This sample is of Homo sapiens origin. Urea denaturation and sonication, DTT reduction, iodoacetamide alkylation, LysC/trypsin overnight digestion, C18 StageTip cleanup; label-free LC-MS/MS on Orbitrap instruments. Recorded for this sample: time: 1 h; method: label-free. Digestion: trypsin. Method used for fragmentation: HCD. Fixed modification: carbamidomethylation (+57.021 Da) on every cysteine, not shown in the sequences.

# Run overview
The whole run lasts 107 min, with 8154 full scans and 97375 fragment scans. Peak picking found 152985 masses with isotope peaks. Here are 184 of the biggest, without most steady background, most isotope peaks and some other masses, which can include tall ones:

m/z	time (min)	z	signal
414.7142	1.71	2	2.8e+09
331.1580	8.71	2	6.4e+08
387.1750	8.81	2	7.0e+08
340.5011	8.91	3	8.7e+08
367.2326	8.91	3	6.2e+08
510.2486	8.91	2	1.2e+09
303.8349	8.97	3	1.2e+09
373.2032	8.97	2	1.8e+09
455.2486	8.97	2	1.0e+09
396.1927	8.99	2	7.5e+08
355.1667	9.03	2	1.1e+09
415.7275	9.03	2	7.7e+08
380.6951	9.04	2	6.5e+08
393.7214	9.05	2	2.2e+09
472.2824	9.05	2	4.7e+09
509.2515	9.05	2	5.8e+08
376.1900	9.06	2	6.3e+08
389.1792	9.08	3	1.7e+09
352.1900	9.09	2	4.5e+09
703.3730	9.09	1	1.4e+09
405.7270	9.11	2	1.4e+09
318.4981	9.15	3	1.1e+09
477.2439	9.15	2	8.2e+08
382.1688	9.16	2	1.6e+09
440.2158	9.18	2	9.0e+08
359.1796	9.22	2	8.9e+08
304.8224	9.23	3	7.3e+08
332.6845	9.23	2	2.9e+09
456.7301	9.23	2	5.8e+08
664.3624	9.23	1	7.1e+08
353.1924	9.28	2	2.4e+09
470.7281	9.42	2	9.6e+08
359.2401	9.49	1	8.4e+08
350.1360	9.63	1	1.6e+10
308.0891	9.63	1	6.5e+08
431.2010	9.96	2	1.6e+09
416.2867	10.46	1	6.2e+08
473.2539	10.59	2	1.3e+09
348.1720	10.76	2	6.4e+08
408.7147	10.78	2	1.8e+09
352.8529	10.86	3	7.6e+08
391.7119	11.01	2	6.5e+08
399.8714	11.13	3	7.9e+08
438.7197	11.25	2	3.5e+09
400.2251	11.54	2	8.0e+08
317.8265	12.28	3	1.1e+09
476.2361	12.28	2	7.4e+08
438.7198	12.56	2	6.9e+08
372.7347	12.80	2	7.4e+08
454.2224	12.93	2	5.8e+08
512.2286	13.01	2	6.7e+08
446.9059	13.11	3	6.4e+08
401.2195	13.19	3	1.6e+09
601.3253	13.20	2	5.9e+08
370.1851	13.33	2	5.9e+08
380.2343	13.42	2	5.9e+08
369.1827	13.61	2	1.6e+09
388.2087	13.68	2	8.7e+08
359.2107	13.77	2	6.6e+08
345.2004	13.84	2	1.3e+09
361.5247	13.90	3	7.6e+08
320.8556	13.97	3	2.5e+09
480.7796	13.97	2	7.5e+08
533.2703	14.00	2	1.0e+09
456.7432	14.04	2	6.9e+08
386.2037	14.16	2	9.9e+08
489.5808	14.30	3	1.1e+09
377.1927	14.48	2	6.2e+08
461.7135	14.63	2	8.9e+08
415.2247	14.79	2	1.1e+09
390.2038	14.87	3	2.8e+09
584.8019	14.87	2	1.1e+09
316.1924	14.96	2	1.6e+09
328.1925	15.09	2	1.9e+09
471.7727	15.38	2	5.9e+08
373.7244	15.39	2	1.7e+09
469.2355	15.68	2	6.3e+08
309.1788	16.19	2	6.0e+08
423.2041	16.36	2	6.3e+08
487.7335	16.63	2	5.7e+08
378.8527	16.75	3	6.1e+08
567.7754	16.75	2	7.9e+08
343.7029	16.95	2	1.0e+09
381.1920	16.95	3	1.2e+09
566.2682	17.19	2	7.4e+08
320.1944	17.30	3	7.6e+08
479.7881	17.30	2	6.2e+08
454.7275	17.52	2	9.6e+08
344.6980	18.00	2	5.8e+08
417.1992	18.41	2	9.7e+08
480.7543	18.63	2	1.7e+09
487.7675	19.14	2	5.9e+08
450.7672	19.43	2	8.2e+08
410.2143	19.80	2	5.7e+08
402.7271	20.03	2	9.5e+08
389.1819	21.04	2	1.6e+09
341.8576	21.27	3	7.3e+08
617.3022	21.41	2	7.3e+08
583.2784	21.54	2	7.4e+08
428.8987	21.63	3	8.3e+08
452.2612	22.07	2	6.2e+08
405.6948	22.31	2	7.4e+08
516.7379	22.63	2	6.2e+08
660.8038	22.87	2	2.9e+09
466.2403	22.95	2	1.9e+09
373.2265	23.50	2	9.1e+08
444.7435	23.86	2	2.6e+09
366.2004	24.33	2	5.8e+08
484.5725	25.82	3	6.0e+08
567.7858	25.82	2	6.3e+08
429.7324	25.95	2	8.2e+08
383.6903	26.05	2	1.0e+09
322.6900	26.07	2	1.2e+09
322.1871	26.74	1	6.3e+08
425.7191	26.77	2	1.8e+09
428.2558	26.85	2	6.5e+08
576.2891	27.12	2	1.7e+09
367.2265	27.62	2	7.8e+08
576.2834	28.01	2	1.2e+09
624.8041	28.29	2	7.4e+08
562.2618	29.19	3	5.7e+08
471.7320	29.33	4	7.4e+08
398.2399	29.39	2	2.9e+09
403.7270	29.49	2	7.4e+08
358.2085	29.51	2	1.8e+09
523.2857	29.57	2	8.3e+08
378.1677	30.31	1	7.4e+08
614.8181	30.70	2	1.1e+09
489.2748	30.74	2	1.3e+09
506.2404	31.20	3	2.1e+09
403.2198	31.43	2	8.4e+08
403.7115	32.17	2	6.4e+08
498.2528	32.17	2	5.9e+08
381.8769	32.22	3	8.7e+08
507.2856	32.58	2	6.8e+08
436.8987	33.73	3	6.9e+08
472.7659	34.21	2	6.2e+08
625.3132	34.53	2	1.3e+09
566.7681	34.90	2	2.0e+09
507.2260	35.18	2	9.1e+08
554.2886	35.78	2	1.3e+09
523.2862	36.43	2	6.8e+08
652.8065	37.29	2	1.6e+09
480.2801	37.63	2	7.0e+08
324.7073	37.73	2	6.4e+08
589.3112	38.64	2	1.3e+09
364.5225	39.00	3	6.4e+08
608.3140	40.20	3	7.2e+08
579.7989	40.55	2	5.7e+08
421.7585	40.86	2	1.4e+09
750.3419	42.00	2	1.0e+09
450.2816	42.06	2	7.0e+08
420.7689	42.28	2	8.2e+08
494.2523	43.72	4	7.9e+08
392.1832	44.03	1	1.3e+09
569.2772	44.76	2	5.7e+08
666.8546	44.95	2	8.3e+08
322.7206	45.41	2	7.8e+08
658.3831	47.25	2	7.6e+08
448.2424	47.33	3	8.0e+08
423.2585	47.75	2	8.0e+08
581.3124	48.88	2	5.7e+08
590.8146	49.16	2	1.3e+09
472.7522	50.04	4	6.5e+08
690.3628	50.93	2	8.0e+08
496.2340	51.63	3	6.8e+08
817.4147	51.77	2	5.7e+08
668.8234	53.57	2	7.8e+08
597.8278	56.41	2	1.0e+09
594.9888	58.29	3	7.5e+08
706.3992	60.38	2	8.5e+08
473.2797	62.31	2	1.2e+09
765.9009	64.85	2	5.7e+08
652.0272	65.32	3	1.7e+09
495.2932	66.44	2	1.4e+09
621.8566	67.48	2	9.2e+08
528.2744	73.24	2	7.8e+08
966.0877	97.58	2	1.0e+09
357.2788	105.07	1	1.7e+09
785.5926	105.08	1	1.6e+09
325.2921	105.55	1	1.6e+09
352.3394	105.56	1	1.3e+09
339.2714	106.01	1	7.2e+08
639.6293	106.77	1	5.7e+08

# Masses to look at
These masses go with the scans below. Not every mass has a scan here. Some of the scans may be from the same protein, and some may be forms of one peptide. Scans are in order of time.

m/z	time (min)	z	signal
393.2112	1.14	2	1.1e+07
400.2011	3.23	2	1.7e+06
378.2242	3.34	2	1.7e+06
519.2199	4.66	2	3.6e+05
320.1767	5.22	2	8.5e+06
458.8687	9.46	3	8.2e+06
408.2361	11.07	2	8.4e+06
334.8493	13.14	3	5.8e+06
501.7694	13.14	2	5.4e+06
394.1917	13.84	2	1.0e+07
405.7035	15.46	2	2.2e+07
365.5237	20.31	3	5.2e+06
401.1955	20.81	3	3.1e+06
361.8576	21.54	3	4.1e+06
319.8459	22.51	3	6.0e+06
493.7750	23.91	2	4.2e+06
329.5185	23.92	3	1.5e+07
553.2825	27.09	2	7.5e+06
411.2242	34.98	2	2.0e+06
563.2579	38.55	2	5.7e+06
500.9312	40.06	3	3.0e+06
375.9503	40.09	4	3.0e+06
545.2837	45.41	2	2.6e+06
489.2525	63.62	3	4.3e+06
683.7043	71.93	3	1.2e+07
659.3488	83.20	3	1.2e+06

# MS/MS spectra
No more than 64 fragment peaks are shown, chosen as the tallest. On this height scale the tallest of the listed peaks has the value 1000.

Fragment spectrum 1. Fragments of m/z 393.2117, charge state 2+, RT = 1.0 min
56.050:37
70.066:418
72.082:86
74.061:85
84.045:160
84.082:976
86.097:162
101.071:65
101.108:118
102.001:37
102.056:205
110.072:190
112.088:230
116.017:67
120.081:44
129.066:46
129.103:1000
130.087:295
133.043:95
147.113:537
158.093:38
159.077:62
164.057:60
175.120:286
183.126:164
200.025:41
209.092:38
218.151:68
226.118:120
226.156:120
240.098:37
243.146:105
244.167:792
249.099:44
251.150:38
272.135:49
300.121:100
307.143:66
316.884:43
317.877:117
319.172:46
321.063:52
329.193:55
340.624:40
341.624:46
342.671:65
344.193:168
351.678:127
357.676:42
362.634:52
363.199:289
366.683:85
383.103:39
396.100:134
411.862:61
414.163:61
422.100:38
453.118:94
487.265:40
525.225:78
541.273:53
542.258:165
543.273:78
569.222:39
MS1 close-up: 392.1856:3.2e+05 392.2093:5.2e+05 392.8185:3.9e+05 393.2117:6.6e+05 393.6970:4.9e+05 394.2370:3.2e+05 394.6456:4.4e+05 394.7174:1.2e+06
Annotation:
147.113  y1 +K
244.167  y2 +P
543.273  y5 +PSD
243.146  b2 +KN
542.258  b5 +PSD
129.103  y1-H2O
130.087  y1-NH3
226.156  y2-H2O
226.118  b2-NH3
525.225  b5-NH3
101.108  a1
300.121  int. PSD
414.163  int. NPSD
70.066  Imm-P
84.082  Imm-K-NH3
Top candidate: KNPSDPK
Certainty: likely

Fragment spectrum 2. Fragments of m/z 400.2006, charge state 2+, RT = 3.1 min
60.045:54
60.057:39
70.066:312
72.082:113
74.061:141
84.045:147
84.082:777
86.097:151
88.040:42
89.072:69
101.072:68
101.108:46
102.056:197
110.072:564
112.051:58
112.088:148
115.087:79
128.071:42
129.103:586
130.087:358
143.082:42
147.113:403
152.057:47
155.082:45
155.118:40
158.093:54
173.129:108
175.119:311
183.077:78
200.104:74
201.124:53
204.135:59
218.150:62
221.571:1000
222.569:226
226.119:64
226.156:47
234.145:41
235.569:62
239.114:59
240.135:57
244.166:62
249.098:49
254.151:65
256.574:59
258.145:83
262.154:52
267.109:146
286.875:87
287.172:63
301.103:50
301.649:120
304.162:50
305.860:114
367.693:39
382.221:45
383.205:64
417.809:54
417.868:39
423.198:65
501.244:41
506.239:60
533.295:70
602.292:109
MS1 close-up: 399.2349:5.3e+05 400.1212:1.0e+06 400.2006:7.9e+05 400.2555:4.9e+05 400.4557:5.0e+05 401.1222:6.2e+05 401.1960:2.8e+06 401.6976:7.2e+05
Annotation:
147.113  y1 +K
533.295  y5
267.109  b2 +HE
423.198  b4 +GV
129.103  y1-H2O
130.087  y1-NH3
258.145  y2-H2O
249.098  b2-H2O
506.239  b5-H2O
239.114  a2
72.082  Imm-V
74.061  Imm-T
84.045  Imm-E-H2O
84.082  Imm-K-NH3
101.108  Imm-K
102.056  Imm-E
110.072  Imm-H
Top candidate: HEGVTEK
Certainty: probable

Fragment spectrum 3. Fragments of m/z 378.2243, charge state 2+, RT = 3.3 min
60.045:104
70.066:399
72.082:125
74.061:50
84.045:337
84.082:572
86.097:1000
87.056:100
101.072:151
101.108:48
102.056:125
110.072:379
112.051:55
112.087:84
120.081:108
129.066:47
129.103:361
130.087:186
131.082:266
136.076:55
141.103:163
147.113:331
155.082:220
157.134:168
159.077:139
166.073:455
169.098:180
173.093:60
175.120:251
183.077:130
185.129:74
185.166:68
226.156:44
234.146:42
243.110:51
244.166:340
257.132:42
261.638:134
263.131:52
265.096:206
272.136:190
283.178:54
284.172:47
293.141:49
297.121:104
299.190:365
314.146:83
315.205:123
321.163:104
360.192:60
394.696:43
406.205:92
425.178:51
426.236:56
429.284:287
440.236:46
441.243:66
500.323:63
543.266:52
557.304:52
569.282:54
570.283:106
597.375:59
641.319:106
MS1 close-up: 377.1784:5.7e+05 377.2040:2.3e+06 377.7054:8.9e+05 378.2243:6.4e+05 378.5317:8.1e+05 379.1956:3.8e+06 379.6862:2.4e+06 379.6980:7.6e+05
Annotation:
147.113  y1 +K
244.166  y2 +P
315.205  y3 +A
226.156  b2 +KP
441.243  b4 +SQ
129.103  y1-H2O
130.087  y1-NH3
426.236  y4-NH3
101.108  a1
60.045  Imm-S
70.066  Imm-P
84.045  Imm-Q-NH3
84.082  Imm-K-NH3
101.072  Imm-Q
Top candidate: KPSQAPK
Certainty: possible

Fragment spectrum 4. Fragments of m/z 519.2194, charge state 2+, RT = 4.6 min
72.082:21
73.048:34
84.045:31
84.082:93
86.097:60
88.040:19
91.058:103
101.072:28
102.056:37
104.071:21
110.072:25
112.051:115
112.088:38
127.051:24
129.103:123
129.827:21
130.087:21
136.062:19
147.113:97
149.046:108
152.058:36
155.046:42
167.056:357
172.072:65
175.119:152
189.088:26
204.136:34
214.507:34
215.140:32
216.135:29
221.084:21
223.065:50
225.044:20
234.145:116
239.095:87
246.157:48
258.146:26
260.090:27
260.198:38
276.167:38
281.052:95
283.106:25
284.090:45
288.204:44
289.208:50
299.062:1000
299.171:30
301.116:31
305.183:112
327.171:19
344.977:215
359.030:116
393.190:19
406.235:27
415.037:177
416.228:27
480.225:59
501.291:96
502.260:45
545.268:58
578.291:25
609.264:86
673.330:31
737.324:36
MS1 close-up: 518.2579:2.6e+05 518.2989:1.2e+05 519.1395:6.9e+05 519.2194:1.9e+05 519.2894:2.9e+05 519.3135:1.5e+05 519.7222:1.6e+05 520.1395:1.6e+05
Annotation:
175.119  y1 +R
246.157  y2 +A
393.190  y3 +M[Oxidation]
480.225  y4 +S
609.264  y5 +E
737.324  y6 +Q
172.072  b2 +GN
301.116  b3 +E
416.228  y4-CH4SO
545.268  y5-CH4SO
673.330  y6-CH4SO
155.046  b2-NH3
283.106  b3-H2O
284.090  b3-NH3
84.045  Imm-E-H2O
101.072  Imm-Q
102.056  Imm-E
112.088  Imm-R-NH3
Top candidate: GNEQESM[Oxidation]AR
Certainty: probable

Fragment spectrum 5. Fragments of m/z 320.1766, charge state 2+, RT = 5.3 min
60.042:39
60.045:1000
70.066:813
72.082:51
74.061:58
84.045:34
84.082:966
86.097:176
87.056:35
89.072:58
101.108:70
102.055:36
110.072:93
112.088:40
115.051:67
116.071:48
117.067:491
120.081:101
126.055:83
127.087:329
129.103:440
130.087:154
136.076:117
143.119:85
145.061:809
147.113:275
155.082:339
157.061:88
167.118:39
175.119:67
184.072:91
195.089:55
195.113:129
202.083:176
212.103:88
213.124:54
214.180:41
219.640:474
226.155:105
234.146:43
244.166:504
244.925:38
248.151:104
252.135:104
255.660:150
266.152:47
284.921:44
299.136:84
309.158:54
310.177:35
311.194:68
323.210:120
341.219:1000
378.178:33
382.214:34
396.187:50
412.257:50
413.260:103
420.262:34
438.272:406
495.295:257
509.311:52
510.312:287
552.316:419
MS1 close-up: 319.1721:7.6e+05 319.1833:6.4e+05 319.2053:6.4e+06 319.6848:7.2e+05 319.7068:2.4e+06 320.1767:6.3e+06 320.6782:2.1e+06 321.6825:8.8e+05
Annotation:
147.113  y1 +K
244.166  y2 +P
341.219  y3 +P
438.272  y4 +P
219.640  y4²⁺
495.295  y5 +G
248.151  y5²⁺
552.316  y6 +G
145.061  b2 +SG
202.083  b3 +G
299.136  b4 +P
396.187  b5 +P
129.103  y1-H2O
130.087  y1-NH3
226.155  y2-H2O
323.210  y3-H2O
420.262  y4-H2O
184.072  b3-H2O
378.178  b5-H2O
60.045  a1
117.067  a2
87.056  int. GG-CO
115.051  int. GG
127.087  int. GP-CO
155.082  int. GP
167.118  int. PP-CO
195.113  int. PP
212.103  int. GGP
252.135  int. GPP
309.158  int. GGPP
70.066  Imm-P
84.082  Imm-K-NH3
101.108  Imm-K
Top candidate: SGGPPPK
Certainty: confident

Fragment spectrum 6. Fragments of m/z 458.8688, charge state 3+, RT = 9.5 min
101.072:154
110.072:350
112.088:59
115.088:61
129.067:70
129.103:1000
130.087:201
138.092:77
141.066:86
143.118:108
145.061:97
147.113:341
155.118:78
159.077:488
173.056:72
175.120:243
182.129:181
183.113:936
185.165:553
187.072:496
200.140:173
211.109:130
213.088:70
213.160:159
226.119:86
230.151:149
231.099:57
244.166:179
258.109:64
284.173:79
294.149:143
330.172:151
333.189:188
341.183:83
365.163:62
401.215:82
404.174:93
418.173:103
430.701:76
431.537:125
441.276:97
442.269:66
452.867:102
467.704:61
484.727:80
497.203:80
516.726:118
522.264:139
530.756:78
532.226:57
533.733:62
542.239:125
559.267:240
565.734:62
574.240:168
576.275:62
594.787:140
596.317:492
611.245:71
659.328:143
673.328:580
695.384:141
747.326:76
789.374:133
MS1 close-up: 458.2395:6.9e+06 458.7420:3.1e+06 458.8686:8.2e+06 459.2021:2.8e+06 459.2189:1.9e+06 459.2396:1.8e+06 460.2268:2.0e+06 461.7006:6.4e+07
Annotation:
147.113  y1 +K
294.149  y2 +M[Oxidation]
522.264  y4 +VE
659.328  y5 +H
430.701  y7²⁺ +NS
516.726  y9²⁺ +GD
574.240  y10²⁺ +D
129.103  y1-H2O
130.087  y1-NH3
230.151  y2-CH4SO
365.163  y6-NH3²⁺
484.727  y9-CH4SO²⁺
542.239  y10-CH4SO²⁺
211.109  b2-NH3
497.203  b5-H2O
611.245  b6-H2O
418.173  b8-H2O²⁺
467.704  b9-H2O²⁺
532.226  b10-H2O²⁺
101.072  a1
200.140  a2
452.867  parent-H2O³⁺
110.072  Imm-H
Top candidate: QVDGDNSHVEM[Oxidation]K
Certainty: confident
Looks chimeric with: DAAGSGDKPGADTGR (3+), giving y1 175.120, b2 187.072, b3 258.109, y3 333.189, y6 576.275, y7 673.328

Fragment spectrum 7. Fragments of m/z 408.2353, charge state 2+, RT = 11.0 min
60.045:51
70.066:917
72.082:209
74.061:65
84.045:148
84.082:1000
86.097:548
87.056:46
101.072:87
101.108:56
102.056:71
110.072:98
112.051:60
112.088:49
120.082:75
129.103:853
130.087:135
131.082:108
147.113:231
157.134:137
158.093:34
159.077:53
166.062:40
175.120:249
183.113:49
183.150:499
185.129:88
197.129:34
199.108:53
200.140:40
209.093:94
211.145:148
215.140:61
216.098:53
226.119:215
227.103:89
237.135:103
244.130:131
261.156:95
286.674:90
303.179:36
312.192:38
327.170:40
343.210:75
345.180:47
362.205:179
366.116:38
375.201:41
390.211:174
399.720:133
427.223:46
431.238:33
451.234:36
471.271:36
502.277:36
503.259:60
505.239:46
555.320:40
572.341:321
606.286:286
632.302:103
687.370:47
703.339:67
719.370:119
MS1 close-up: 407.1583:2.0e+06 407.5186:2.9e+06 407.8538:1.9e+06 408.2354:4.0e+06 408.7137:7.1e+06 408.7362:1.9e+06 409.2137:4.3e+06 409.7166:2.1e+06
Annotation:
147.113  y1 +K
261.156  y2 +N
362.205  y3 +T
572.341  y5 +PL
286.674  y5²⁺
687.370  y6 +D
244.130  b2 +KD
555.320  b5 +PLT
129.103  y1-H2O
130.087  y1-NH3
345.180  y3-NH3
226.119  b2-H2O
227.103  b2-NH3
101.108  a1
399.720  parent-NH3²⁺
312.192  int. PLT
427.223  int. DPLT
70.066  Imm-P
74.061  Imm-T
84.082  Imm-K-NH3
86.097  Imm-L/I
87.056  Imm-N
Top candidate: KDPLTNK
Certainty: confident

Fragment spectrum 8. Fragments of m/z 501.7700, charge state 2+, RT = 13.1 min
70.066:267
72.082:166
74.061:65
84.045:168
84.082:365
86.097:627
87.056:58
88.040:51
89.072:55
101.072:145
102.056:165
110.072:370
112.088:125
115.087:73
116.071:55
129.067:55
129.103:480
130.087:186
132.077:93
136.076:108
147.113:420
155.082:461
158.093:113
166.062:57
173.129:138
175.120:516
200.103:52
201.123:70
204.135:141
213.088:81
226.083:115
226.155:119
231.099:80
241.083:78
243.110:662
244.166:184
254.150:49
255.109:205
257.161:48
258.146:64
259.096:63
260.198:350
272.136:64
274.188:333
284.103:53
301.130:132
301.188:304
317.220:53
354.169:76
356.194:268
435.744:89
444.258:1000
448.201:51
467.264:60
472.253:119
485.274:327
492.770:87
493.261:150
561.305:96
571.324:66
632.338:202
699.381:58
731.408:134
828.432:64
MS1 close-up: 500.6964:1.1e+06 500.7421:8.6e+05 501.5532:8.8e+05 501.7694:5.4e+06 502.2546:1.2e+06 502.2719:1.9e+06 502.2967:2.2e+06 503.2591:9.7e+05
Annotation:
175.120  y1 +R
632.338  y5
731.408  y6 +V
444.258  y7²⁺ +R
272.136  b2 +DR
472.253  b4 +VT
571.324  b5 +V
699.381  b6 +Q
158.093  y1-NH3
435.744  y7-NH3²⁺
255.109  b2-NH3
88.040  a1
492.770  parent-H2O²⁺
493.261  parent-NH3²⁺
72.082  Imm-V
74.061  Imm-T
84.045  Imm-E-H2O
101.072  Imm-Q
102.056  Imm-E
112.088  Imm-R-NH3
Top candidate: DRVTVQER
Certainty: confident

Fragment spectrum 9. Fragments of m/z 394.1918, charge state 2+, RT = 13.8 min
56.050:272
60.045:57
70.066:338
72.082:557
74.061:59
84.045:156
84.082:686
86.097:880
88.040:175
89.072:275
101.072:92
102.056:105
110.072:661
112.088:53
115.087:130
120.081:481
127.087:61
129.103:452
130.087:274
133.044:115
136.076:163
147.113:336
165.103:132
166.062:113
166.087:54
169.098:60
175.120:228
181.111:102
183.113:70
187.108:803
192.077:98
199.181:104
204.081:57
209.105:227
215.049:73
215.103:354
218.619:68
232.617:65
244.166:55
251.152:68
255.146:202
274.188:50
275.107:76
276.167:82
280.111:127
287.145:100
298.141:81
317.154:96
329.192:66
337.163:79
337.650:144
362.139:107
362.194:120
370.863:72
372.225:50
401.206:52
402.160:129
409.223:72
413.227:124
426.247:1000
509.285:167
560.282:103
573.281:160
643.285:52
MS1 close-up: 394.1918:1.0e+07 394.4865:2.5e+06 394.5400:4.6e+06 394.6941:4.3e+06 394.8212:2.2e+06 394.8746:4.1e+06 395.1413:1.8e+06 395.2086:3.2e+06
Annotation:
175.120  y1 +R
329.192  y3 +GP
426.247  y4 +P
573.281  y5 +M[Oxidation]
287.145  y5²⁺
215.103  b2 +DV
362.139  b3 +M[Oxidation]
255.146  y2-NH3
409.223  y4-NH3
509.285  y5-CH4SO
298.141  b3-CH4SO
88.040  a1
187.108  a2
362.194  parent-CH4SO²⁺
70.066  Imm-P
72.082  Imm-V
112.088  Imm-R-NH3
Top candidate: DVM[Oxidation]PGPR
Certainty: probable

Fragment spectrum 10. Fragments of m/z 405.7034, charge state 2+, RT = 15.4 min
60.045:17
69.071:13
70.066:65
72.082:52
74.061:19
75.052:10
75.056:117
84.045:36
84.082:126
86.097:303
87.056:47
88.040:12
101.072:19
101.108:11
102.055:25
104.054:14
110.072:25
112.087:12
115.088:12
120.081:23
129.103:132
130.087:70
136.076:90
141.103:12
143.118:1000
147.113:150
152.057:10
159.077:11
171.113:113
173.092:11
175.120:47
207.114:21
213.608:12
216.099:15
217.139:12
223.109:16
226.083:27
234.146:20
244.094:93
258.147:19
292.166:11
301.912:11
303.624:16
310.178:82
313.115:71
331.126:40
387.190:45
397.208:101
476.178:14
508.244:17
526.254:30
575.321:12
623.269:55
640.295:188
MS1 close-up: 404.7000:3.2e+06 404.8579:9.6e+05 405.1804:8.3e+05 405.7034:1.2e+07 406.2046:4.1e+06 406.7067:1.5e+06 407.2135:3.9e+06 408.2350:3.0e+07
Annotation:
147.113  y1 +K
310.178  y2 +Y
397.208  y3 +S
526.254  y4 +E
640.295  y5 +N
171.113  b2 +GI
129.103  y1-H2O
130.087  y1-NH3
292.166  y2-H2O
508.244  y4-H2O
623.269  y5-NH3
143.118  a2
216.099  int. NE-CO
226.083  int. NE-H2O
244.094  int. NE
313.115  int. NES-H2O
331.126  int. NES
60.045  Imm-S
84.045  Imm-E-H2O
84.082  Imm-K-NH3
86.097  Imm-L/I
87.056  Imm-N
101.108  Imm-K
102.055  Imm-E
136.076  Imm-Y
Top candidate: GINESYK
Certainty: probable

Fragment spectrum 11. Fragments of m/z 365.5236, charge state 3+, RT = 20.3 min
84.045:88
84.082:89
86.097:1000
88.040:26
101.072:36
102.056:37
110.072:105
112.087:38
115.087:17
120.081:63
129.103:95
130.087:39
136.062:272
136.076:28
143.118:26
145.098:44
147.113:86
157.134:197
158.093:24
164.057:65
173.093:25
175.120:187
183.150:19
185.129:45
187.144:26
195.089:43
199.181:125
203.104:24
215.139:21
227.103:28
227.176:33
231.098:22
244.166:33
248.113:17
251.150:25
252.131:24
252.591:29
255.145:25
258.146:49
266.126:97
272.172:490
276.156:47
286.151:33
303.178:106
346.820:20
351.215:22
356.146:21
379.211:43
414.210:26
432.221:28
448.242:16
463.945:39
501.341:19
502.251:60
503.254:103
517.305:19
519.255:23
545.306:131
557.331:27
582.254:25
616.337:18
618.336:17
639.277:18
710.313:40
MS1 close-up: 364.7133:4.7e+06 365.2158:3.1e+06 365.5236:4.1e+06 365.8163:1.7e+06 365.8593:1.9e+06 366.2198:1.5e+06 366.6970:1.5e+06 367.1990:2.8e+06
Annotation:
175.120  y1 +R
272.172  y2 +P
185.129  b2 +LA
379.211  b4 +GH
158.093  y1-NH3
255.145  y2-NH3
157.134  a2
351.215  a4
195.089  int. GH
251.150  int. HL
266.126  int. AGH
84.045  Imm-E-H2O
86.097  Imm-L/I
88.040  Imm-D
102.056  Imm-E
110.072  Imm-H
112.087  Imm-R-NH3
Top candidate: LAGHLSEDPR
Certainty: probable

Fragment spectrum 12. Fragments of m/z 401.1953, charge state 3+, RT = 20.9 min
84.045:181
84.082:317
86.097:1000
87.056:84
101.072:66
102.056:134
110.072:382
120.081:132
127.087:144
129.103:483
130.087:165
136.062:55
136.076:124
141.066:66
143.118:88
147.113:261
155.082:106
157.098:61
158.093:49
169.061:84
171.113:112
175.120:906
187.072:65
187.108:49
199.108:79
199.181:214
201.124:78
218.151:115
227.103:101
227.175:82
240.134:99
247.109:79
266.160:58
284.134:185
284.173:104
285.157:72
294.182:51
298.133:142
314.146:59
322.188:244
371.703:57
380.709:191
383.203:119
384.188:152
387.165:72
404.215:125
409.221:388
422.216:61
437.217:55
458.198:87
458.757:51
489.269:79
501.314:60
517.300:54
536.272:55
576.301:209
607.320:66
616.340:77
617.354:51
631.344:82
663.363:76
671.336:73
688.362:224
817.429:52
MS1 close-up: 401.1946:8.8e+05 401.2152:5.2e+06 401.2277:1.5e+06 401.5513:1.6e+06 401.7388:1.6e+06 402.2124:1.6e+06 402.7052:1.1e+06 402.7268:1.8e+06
Annotation:
175.120  y1 +R
322.188  y2 +F
437.217  y3 +D
607.320  y5 +AV
387.165  b3 +DRD
458.198  b4 +A
298.133  b5²⁺ +H
158.093  y1-NH3
110.072  Imm-H
120.081  Imm-F
Top candidate: DRDAHAVDFR
Certainty: confident

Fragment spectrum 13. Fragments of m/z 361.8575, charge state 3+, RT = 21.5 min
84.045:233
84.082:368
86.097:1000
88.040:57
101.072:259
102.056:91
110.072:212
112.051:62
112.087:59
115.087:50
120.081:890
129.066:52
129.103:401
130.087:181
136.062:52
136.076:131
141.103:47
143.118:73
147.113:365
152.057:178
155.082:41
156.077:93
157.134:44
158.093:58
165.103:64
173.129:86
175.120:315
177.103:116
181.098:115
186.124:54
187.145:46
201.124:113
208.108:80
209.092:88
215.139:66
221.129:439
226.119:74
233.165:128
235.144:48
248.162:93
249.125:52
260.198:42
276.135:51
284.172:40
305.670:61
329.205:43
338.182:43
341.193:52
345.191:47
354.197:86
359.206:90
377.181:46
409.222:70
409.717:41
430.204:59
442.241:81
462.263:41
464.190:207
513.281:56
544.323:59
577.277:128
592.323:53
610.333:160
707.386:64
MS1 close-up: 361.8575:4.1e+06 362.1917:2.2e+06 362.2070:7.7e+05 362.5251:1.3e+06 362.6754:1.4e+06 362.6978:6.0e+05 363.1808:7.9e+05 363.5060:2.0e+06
Annotation:
147.113  y1 +K
284.172  y2 +H
341.193  y3 +G
442.241  y4 +T
513.281  y5 +A
610.333  y6 +P
305.670  y6²⁺
707.386  y7 +P
354.197  y7²⁺
249.125  b2 +TF
377.181  b3 +Q
129.103  y1-H2O
130.087  y1-NH3
592.323  y6-H2O
345.191  y7-H2O²⁺
409.222  y8-H2O²⁺
409.717  y8-NH3²⁺
221.129  a2
84.045  Imm-Q-NH3
84.082  Imm-K-NH3
101.072  Imm-Q
110.072  Imm-H
120.081  Imm-F
Top candidate: TFQPPATGHK
Certainty: confident

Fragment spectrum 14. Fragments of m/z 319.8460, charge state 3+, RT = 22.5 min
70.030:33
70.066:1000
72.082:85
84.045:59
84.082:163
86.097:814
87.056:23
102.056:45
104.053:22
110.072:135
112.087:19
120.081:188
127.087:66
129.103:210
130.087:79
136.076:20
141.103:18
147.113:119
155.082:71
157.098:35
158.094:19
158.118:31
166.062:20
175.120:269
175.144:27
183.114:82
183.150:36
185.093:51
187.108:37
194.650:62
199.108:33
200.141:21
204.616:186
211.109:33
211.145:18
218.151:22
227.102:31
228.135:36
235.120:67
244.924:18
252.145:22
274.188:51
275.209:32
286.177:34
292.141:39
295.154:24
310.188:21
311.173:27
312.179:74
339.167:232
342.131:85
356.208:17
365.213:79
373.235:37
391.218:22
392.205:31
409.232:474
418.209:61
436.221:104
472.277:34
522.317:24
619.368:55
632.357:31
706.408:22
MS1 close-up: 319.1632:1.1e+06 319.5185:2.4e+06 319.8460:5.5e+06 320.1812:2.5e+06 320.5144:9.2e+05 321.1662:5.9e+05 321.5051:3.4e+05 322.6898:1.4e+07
Annotation:
175.120  y1 +R
312.179  y2 +H
409.232  y3 +P
522.317  y4 +L
619.368  y5 +P
310.188  y5²⁺
706.408  y6 +S
155.082  b2 +PG
339.167  b4 +PS
436.221  b5 +P
158.094  y1-NH3
295.154  y2-NH3
418.209  b5-H2O
127.087  a2
311.173  a4
157.098  int. PS-CO
183.150  int. PL-CO
185.093  int. PS
211.145  int. PL
235.120  int. PH
70.066  Imm-P
86.097  Imm-L/I
110.072  Imm-H
112.087  Imm-R-NH3
Top candidate: PGPSPLPHR
Certainty: confident

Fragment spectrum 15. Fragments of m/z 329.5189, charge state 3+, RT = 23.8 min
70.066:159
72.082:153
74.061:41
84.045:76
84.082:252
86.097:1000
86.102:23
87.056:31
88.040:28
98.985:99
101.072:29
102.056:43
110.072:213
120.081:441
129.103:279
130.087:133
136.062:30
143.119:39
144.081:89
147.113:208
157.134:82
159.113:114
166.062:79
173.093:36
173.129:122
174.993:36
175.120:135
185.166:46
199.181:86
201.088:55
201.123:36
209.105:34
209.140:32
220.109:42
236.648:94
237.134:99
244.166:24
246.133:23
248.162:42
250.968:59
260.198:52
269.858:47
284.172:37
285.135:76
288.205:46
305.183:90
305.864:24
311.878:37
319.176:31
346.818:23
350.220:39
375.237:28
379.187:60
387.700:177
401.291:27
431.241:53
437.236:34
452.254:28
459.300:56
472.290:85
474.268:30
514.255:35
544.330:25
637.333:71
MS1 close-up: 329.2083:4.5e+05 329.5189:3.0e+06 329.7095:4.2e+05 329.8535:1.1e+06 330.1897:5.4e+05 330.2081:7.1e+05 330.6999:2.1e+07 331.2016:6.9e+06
Annotation:
147.113  y1 +K
74.061  y1²⁺
248.162  y2 +T
305.183  y3 +G
452.254  y4 +F
637.333  y6 +AN
387.700  y7²⁺ +H
437.236  y8²⁺ +V
350.220  b3 +LVH
129.103  y1-H2O
130.087  y1-NH3
379.187  y7-NH3²⁺
185.166  a2
209.105  int. HA
209.140  int. VH-CO
237.134  int. VH
72.082  Imm-V
84.082  Imm-K-NH3
86.097  Imm-L/I
87.056  Imm-N
110.072  Imm-H
120.081  Imm-F
Top candidate: LVHANFGTK
Certainty: confident

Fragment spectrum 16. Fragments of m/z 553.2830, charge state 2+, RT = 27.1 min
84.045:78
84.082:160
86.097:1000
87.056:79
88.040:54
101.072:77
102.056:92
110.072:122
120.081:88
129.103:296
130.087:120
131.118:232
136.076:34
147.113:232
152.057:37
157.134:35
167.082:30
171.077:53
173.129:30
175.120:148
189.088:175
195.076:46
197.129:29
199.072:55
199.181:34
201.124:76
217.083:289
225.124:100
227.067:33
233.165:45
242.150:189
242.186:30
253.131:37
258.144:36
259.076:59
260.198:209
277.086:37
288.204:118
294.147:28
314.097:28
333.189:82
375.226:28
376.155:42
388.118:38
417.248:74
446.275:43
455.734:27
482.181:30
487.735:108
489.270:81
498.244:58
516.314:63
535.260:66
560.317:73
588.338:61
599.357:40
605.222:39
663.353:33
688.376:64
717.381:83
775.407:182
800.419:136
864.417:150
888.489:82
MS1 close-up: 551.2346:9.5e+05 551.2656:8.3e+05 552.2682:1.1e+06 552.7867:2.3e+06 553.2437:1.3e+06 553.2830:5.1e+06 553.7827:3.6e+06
Annotation:
147.113  y1 +K
260.198  y2 +I
375.226  y3 +D
489.270  y4 +N
588.338  y5 +V
717.381  y6 +E
864.417  y7 +M[Oxidation]
242.150  b2 +LQ
129.103  y1-H2O
130.087  y1-NH3
242.186  y2-H2O
800.419  y7-CH4SO
487.735  y8-H2O²⁺
225.124  b2-NH3
376.155  int. M[Oxidation]EV
84.045  Imm-E-H2O
84.082  Imm-K-NH3
86.097  Imm-L/I
87.056  Imm-N
88.040  Imm-D
101.072  Imm-Q
102.056  Imm-E
Top candidate: LQM[Oxidation]EVNDIK
Certainty: confident

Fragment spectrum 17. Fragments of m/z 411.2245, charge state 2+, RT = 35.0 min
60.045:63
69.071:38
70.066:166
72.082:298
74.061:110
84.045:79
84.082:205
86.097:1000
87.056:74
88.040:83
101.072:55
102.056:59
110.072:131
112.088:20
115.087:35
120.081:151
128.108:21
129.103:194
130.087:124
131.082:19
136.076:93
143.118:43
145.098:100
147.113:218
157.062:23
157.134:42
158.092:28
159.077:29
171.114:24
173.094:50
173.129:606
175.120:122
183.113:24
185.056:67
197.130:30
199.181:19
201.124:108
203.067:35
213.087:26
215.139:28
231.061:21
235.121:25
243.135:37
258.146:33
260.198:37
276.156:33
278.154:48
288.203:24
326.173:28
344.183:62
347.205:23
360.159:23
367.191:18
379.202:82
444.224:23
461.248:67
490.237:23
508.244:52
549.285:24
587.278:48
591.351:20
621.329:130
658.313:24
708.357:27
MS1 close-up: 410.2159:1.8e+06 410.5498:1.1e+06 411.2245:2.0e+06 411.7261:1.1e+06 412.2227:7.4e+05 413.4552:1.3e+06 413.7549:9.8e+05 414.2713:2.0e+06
Annotation:
147.113  y1 +K
278.154  y2 +M
379.202  y3 +T
508.244  y4 +E
621.329  y5 +I
201.124  b2 +SI
129.103  y1-H2O
130.087  y1-NH3
490.237  y4-H2O
183.113  b2-H2O
60.045  a1
173.129  a2
215.139  int. IE-CO
243.135  int. IE
326.173  int. IET-H2O
344.183  int. IET
74.061  Imm-T
84.045  Imm-E-H2O
84.082  Imm-K-NH3
86.097  Imm-L/I
102.056  Imm-E
Top candidate: SIIETMK
Certainty: confident

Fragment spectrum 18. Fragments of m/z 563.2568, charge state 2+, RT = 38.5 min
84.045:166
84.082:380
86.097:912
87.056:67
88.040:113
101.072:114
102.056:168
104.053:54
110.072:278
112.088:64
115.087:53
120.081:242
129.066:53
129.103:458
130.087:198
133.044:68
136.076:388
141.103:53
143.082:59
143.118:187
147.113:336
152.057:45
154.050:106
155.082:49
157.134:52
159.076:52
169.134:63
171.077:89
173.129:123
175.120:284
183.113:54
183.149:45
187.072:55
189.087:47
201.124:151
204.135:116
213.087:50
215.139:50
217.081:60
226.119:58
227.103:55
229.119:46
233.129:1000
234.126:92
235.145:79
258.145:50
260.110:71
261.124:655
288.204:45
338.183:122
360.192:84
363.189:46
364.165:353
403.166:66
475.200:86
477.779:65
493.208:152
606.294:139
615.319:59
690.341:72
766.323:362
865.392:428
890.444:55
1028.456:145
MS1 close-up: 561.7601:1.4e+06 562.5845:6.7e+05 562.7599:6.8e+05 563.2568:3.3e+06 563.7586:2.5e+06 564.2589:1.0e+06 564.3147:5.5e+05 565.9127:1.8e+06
Annotation:
147.113  y1 +K
204.135  y2 +G
364.165  y3 +C
493.208  y4 +E
606.294  y5 +L
766.323  y6 +C
865.392  y7 +V
1028.456  y8 +Y
261.124  b2 +PY
360.192  b3 +V
129.103  y1-H2O
130.087  y1-NH3
475.200  y4-H2O
233.129  a2
403.166  int. CLE
84.045  Imm-E-H2O
84.082  Imm-K-NH3
86.097  Imm-L/I
102.056  Imm-E
133.044  Imm-C(cam)
136.076  Imm-Y
Top candidate: PYVCLECGK
Certainty: confident

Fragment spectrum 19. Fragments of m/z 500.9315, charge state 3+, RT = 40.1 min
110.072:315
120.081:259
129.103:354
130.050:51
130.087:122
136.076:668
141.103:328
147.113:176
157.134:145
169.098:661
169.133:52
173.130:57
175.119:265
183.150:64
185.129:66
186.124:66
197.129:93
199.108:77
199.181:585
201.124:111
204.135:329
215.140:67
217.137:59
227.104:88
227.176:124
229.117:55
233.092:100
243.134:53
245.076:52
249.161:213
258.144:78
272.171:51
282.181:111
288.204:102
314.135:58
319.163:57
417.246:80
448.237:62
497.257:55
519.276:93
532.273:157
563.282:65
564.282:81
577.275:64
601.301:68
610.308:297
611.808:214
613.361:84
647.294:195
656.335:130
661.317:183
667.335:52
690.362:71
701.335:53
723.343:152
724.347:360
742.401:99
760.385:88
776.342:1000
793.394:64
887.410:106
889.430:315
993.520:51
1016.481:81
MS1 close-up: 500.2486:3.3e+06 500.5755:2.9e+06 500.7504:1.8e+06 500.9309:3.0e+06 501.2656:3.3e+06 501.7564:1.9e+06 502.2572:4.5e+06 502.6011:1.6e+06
Annotation:
147.113  y1 +K
204.135  y2 +G
319.163  y3 +D
519.276  y5 +SL
656.335  y6 +H
793.394  y7 +H
993.520  y9 +SL
497.257  y9²⁺
610.308  y11²⁺ +PE
169.098  b2 +PA
282.181  b3 +L
129.103  y1-H2O
130.087  y1-NH3
186.124  y2-H2O
601.301  y11-H2O²⁺
141.103  a2
314.135  int. PES
564.282  int. PESLH
701.335  int. PESLHH
110.072  Imm-H
Top candidate: PALPESLHHSLDGK
Certainty: confident

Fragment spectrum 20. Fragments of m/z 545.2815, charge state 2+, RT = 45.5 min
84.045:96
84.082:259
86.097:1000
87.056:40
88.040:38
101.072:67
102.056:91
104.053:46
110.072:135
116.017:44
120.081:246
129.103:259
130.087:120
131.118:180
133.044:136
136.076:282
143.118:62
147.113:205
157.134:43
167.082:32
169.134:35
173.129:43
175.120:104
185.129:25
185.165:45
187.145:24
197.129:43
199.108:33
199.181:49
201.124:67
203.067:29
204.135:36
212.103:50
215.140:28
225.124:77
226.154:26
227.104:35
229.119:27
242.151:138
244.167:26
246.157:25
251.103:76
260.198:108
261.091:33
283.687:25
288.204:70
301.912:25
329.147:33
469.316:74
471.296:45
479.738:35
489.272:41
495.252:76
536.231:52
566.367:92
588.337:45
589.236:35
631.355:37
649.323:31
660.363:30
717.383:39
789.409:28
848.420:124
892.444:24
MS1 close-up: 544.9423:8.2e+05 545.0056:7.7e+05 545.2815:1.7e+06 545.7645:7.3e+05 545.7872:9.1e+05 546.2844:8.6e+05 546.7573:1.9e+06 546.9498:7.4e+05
Relative to scan 16, this peptide measures about 16.00 Da lighter. Recurring here: that scan's b2, y1, y2, y4, y5 and y6. Moved by the same mass: that scan's y7 to 848.420.
Annotation:
147.113  y1 +K
260.198  y2 +I
489.272  y4 +ND
588.337  y5 +V
717.383  y6 +E
848.420  y7 +M
242.151  b2 +LQ
129.103  y1-H2O
130.087  y1-NH3
479.738  y8-H2O²⁺
225.124  b2-NH3
329.147  int. VND
84.045  Imm-E-H2O
84.082  Imm-K-NH3
86.097  Imm-L/I
87.056  Imm-N
88.040  Imm-D
101.072  Imm-Q
102.056  Imm-E
104.053  Imm-M
Top candidate: LQMEVNDIK
Certainty: probable

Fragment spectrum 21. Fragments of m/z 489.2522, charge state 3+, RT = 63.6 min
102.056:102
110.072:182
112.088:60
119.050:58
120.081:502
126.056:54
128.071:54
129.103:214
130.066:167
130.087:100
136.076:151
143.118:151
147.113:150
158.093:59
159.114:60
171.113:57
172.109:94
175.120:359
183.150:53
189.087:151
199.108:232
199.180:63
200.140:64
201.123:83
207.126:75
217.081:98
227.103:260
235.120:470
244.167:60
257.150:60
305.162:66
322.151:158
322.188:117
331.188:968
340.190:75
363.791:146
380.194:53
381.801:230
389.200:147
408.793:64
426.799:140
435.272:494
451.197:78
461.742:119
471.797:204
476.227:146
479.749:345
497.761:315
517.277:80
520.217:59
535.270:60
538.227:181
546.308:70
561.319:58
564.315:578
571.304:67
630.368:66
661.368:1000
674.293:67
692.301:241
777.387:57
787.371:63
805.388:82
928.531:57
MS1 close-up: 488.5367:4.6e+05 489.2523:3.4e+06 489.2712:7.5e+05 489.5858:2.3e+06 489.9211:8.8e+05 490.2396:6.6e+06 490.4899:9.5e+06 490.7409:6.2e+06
Annotation:
175.120  y1 +R
322.188  y2 +F
435.272  y3 +I
564.315  y4 +E
661.368  y5 +P
331.188  y5²⁺
928.531  y8 +PGI
217.081  b2 +SE
451.197  b4 +PH
538.227  b5 +S
692.301  b7 +PG
805.388  b8 +I
158.093  y1-NH3
305.162  y2-NH3
546.308  y4-H2O
520.217  b5-H2O
674.293  b7-H2O
787.371  b8-H2O
189.087  a2
777.387  a8
143.118  int. GI-CO
171.113  int. GI
199.108  int. EP-CO
207.126  int. PH-CO
227.103  int. EP
235.120  int. PH
322.151  int. PHS
340.190  int. IPE
476.227  int. PHSPG
102.056  Imm-E
110.072  Imm-H
112.088  Imm-R-NH3
120.081  Imm-F
Top candidate: SEPHSPGIPEIFR
Certainty: confident

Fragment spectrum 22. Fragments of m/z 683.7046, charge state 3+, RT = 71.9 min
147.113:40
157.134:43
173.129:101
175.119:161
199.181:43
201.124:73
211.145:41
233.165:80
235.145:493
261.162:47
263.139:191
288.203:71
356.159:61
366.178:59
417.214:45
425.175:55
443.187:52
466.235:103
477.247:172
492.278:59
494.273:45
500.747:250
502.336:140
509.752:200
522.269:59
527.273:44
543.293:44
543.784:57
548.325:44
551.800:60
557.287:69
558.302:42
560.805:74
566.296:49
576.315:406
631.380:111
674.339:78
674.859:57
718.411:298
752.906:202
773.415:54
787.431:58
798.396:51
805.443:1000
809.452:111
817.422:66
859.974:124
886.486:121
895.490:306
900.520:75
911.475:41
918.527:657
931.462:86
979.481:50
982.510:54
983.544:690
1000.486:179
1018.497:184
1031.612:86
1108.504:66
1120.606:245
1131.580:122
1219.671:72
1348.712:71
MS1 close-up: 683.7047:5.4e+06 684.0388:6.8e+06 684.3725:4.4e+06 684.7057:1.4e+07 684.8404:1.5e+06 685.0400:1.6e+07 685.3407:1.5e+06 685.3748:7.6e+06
Annotation:
175.119  y1 +R
288.203  y2 +L
502.336  y4 +TI
631.380  y5 +E
718.411  y6 +S
805.443  y7 +S
918.527  y8 +L
1031.612  y9 +L
211.145  b2 +PL
477.247  b4 +HE
576.315  b5 +V
817.422  b8 +PSG
931.462  b9 +N
466.235  b9²⁺
1018.497  b10 +S
509.752  b10²⁺
1131.580  b11 +L
566.296  b11²⁺
787.431  y7-H2O
900.520  y8-H2O
911.475  y17-NH3²⁺
558.302  b5-H2O
1000.486  b10-H2O
500.747  b10-H2O²⁺
557.287  b11-H2O²⁺
173.129  int. SL-CO
201.124  int. SL
356.159  int. PSGN
366.178  int. HEV
443.187  int. PSGNS
Top candidate: PLHEVPSGNSLLSSETILR
Certainty: confident

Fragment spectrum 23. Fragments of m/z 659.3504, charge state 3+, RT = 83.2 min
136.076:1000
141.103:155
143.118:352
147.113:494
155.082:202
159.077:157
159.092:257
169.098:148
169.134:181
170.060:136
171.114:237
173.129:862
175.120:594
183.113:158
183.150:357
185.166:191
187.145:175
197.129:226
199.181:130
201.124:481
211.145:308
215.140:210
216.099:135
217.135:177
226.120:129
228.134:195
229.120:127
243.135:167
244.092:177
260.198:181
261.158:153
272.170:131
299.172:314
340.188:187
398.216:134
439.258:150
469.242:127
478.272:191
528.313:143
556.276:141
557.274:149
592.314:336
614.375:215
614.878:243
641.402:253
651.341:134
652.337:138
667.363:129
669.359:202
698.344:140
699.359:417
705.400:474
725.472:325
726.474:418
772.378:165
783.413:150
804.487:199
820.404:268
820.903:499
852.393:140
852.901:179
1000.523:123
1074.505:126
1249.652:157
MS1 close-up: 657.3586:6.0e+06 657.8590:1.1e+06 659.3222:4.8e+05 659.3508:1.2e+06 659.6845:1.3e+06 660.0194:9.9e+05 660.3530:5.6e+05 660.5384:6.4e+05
Annotation:
147.113  y1 +K
260.198  y2 +L
478.272  y4 +AM[Oxidation]
592.314  y5 +N
705.400  y6 +L
201.124  b2 +SL
528.313  y5-CH4SO
641.402  y6-CH4SO
183.113  b2-H2O
556.276  b6-H2O
669.359  b7-H2O
173.129  a2
299.172  int. LNA
Top candidate: SLSNATIINEEVLNAM[Oxidation]LK
Certainty: probable

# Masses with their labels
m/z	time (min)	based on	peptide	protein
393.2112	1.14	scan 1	KNPSDPK (uncertain)	LBR, if the peptide is right
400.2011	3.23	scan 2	HEGVTEK	ZNF280C
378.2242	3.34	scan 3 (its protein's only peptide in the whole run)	KPSQAPK (only a guess)	LMOD3, if the peptide is right (rests on one peptide)
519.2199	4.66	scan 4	GNEQESM[Oxidation]AR	SRP54
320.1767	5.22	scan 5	SGGPPPK	RBMX (or a close relative)
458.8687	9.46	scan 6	QVDGDNSHVEM[Oxidation]K	TFRC
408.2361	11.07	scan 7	KDPLTNK	SH3KBP1
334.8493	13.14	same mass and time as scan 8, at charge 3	DRVTVQER	MFAP1
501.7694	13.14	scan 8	DRVTVQER	MFAP1
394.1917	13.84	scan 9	DVM[Oxidation]PGPR	ADGRE5
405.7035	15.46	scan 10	GINESYK	PPT1
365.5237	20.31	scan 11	LAGHLSEDPR	QSOX2
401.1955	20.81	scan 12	DRDAHAVDFR	RBM6
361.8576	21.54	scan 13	TFQPPATGHK	GSDMD
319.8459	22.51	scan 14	PGPSPLPHR	SNRNP70
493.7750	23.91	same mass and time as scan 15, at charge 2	LVHANFGTK	TFRC
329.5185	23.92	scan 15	LVHANFGTK	TFRC
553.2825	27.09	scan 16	LQM[Oxidation]EVNDIK	SH3KBP1
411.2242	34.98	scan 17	SIIETMK	SH3KBP1
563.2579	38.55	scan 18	PYVCLECGK	ZNF787
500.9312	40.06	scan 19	PALPESLHHSLDGK	QSOX2
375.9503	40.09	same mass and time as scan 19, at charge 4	PALPESLHHSLDGK	QSOX2
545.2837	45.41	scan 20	LQMEVNDIK	SH3KBP1
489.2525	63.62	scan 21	SEPHSPGIPEIFR	ZNF280C
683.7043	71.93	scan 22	PLHEVPSGNSLLSSETILR	SH3KBP1
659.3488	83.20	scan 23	SLSNATIINEEVLNAM[Oxidation]LK	SRP54

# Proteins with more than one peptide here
- Scans 2 and 21: 2 peptides of Zinc finger protein 280C (ZNF280C, Q8ND82). These scans cover residues 76-88 and 302-308 of its 737 residues.
- Scans 4 and 23: 2 peptides of Signal recognition particle subunit SRP54 (SRP54, P61011). These scans cover residues 16-33 and 363-371 of its 504 residues.
- Scans 6 and 15: 2 peptides of Transferrin receptor protein 1 (TFRC, P02786). These scans cover residues 28-39 and 232-240 of its 760 residues.
- Scans 7, 16, 17, 20 and 22: 4 peptides of SH3 domain-containing kinase-binding protein 1 (SH3KBP1, Q96B97). These scans cover residues 62-68, 73-91, 621-627 and 651-659 of its 665 residues.
- Scans 11 and 19: 2 peptides of Sulfhydryl oxidase 2 (QSOX2, Q6ZRP7). These scans cover residues 515-524 and 619-632 of its 698 residues.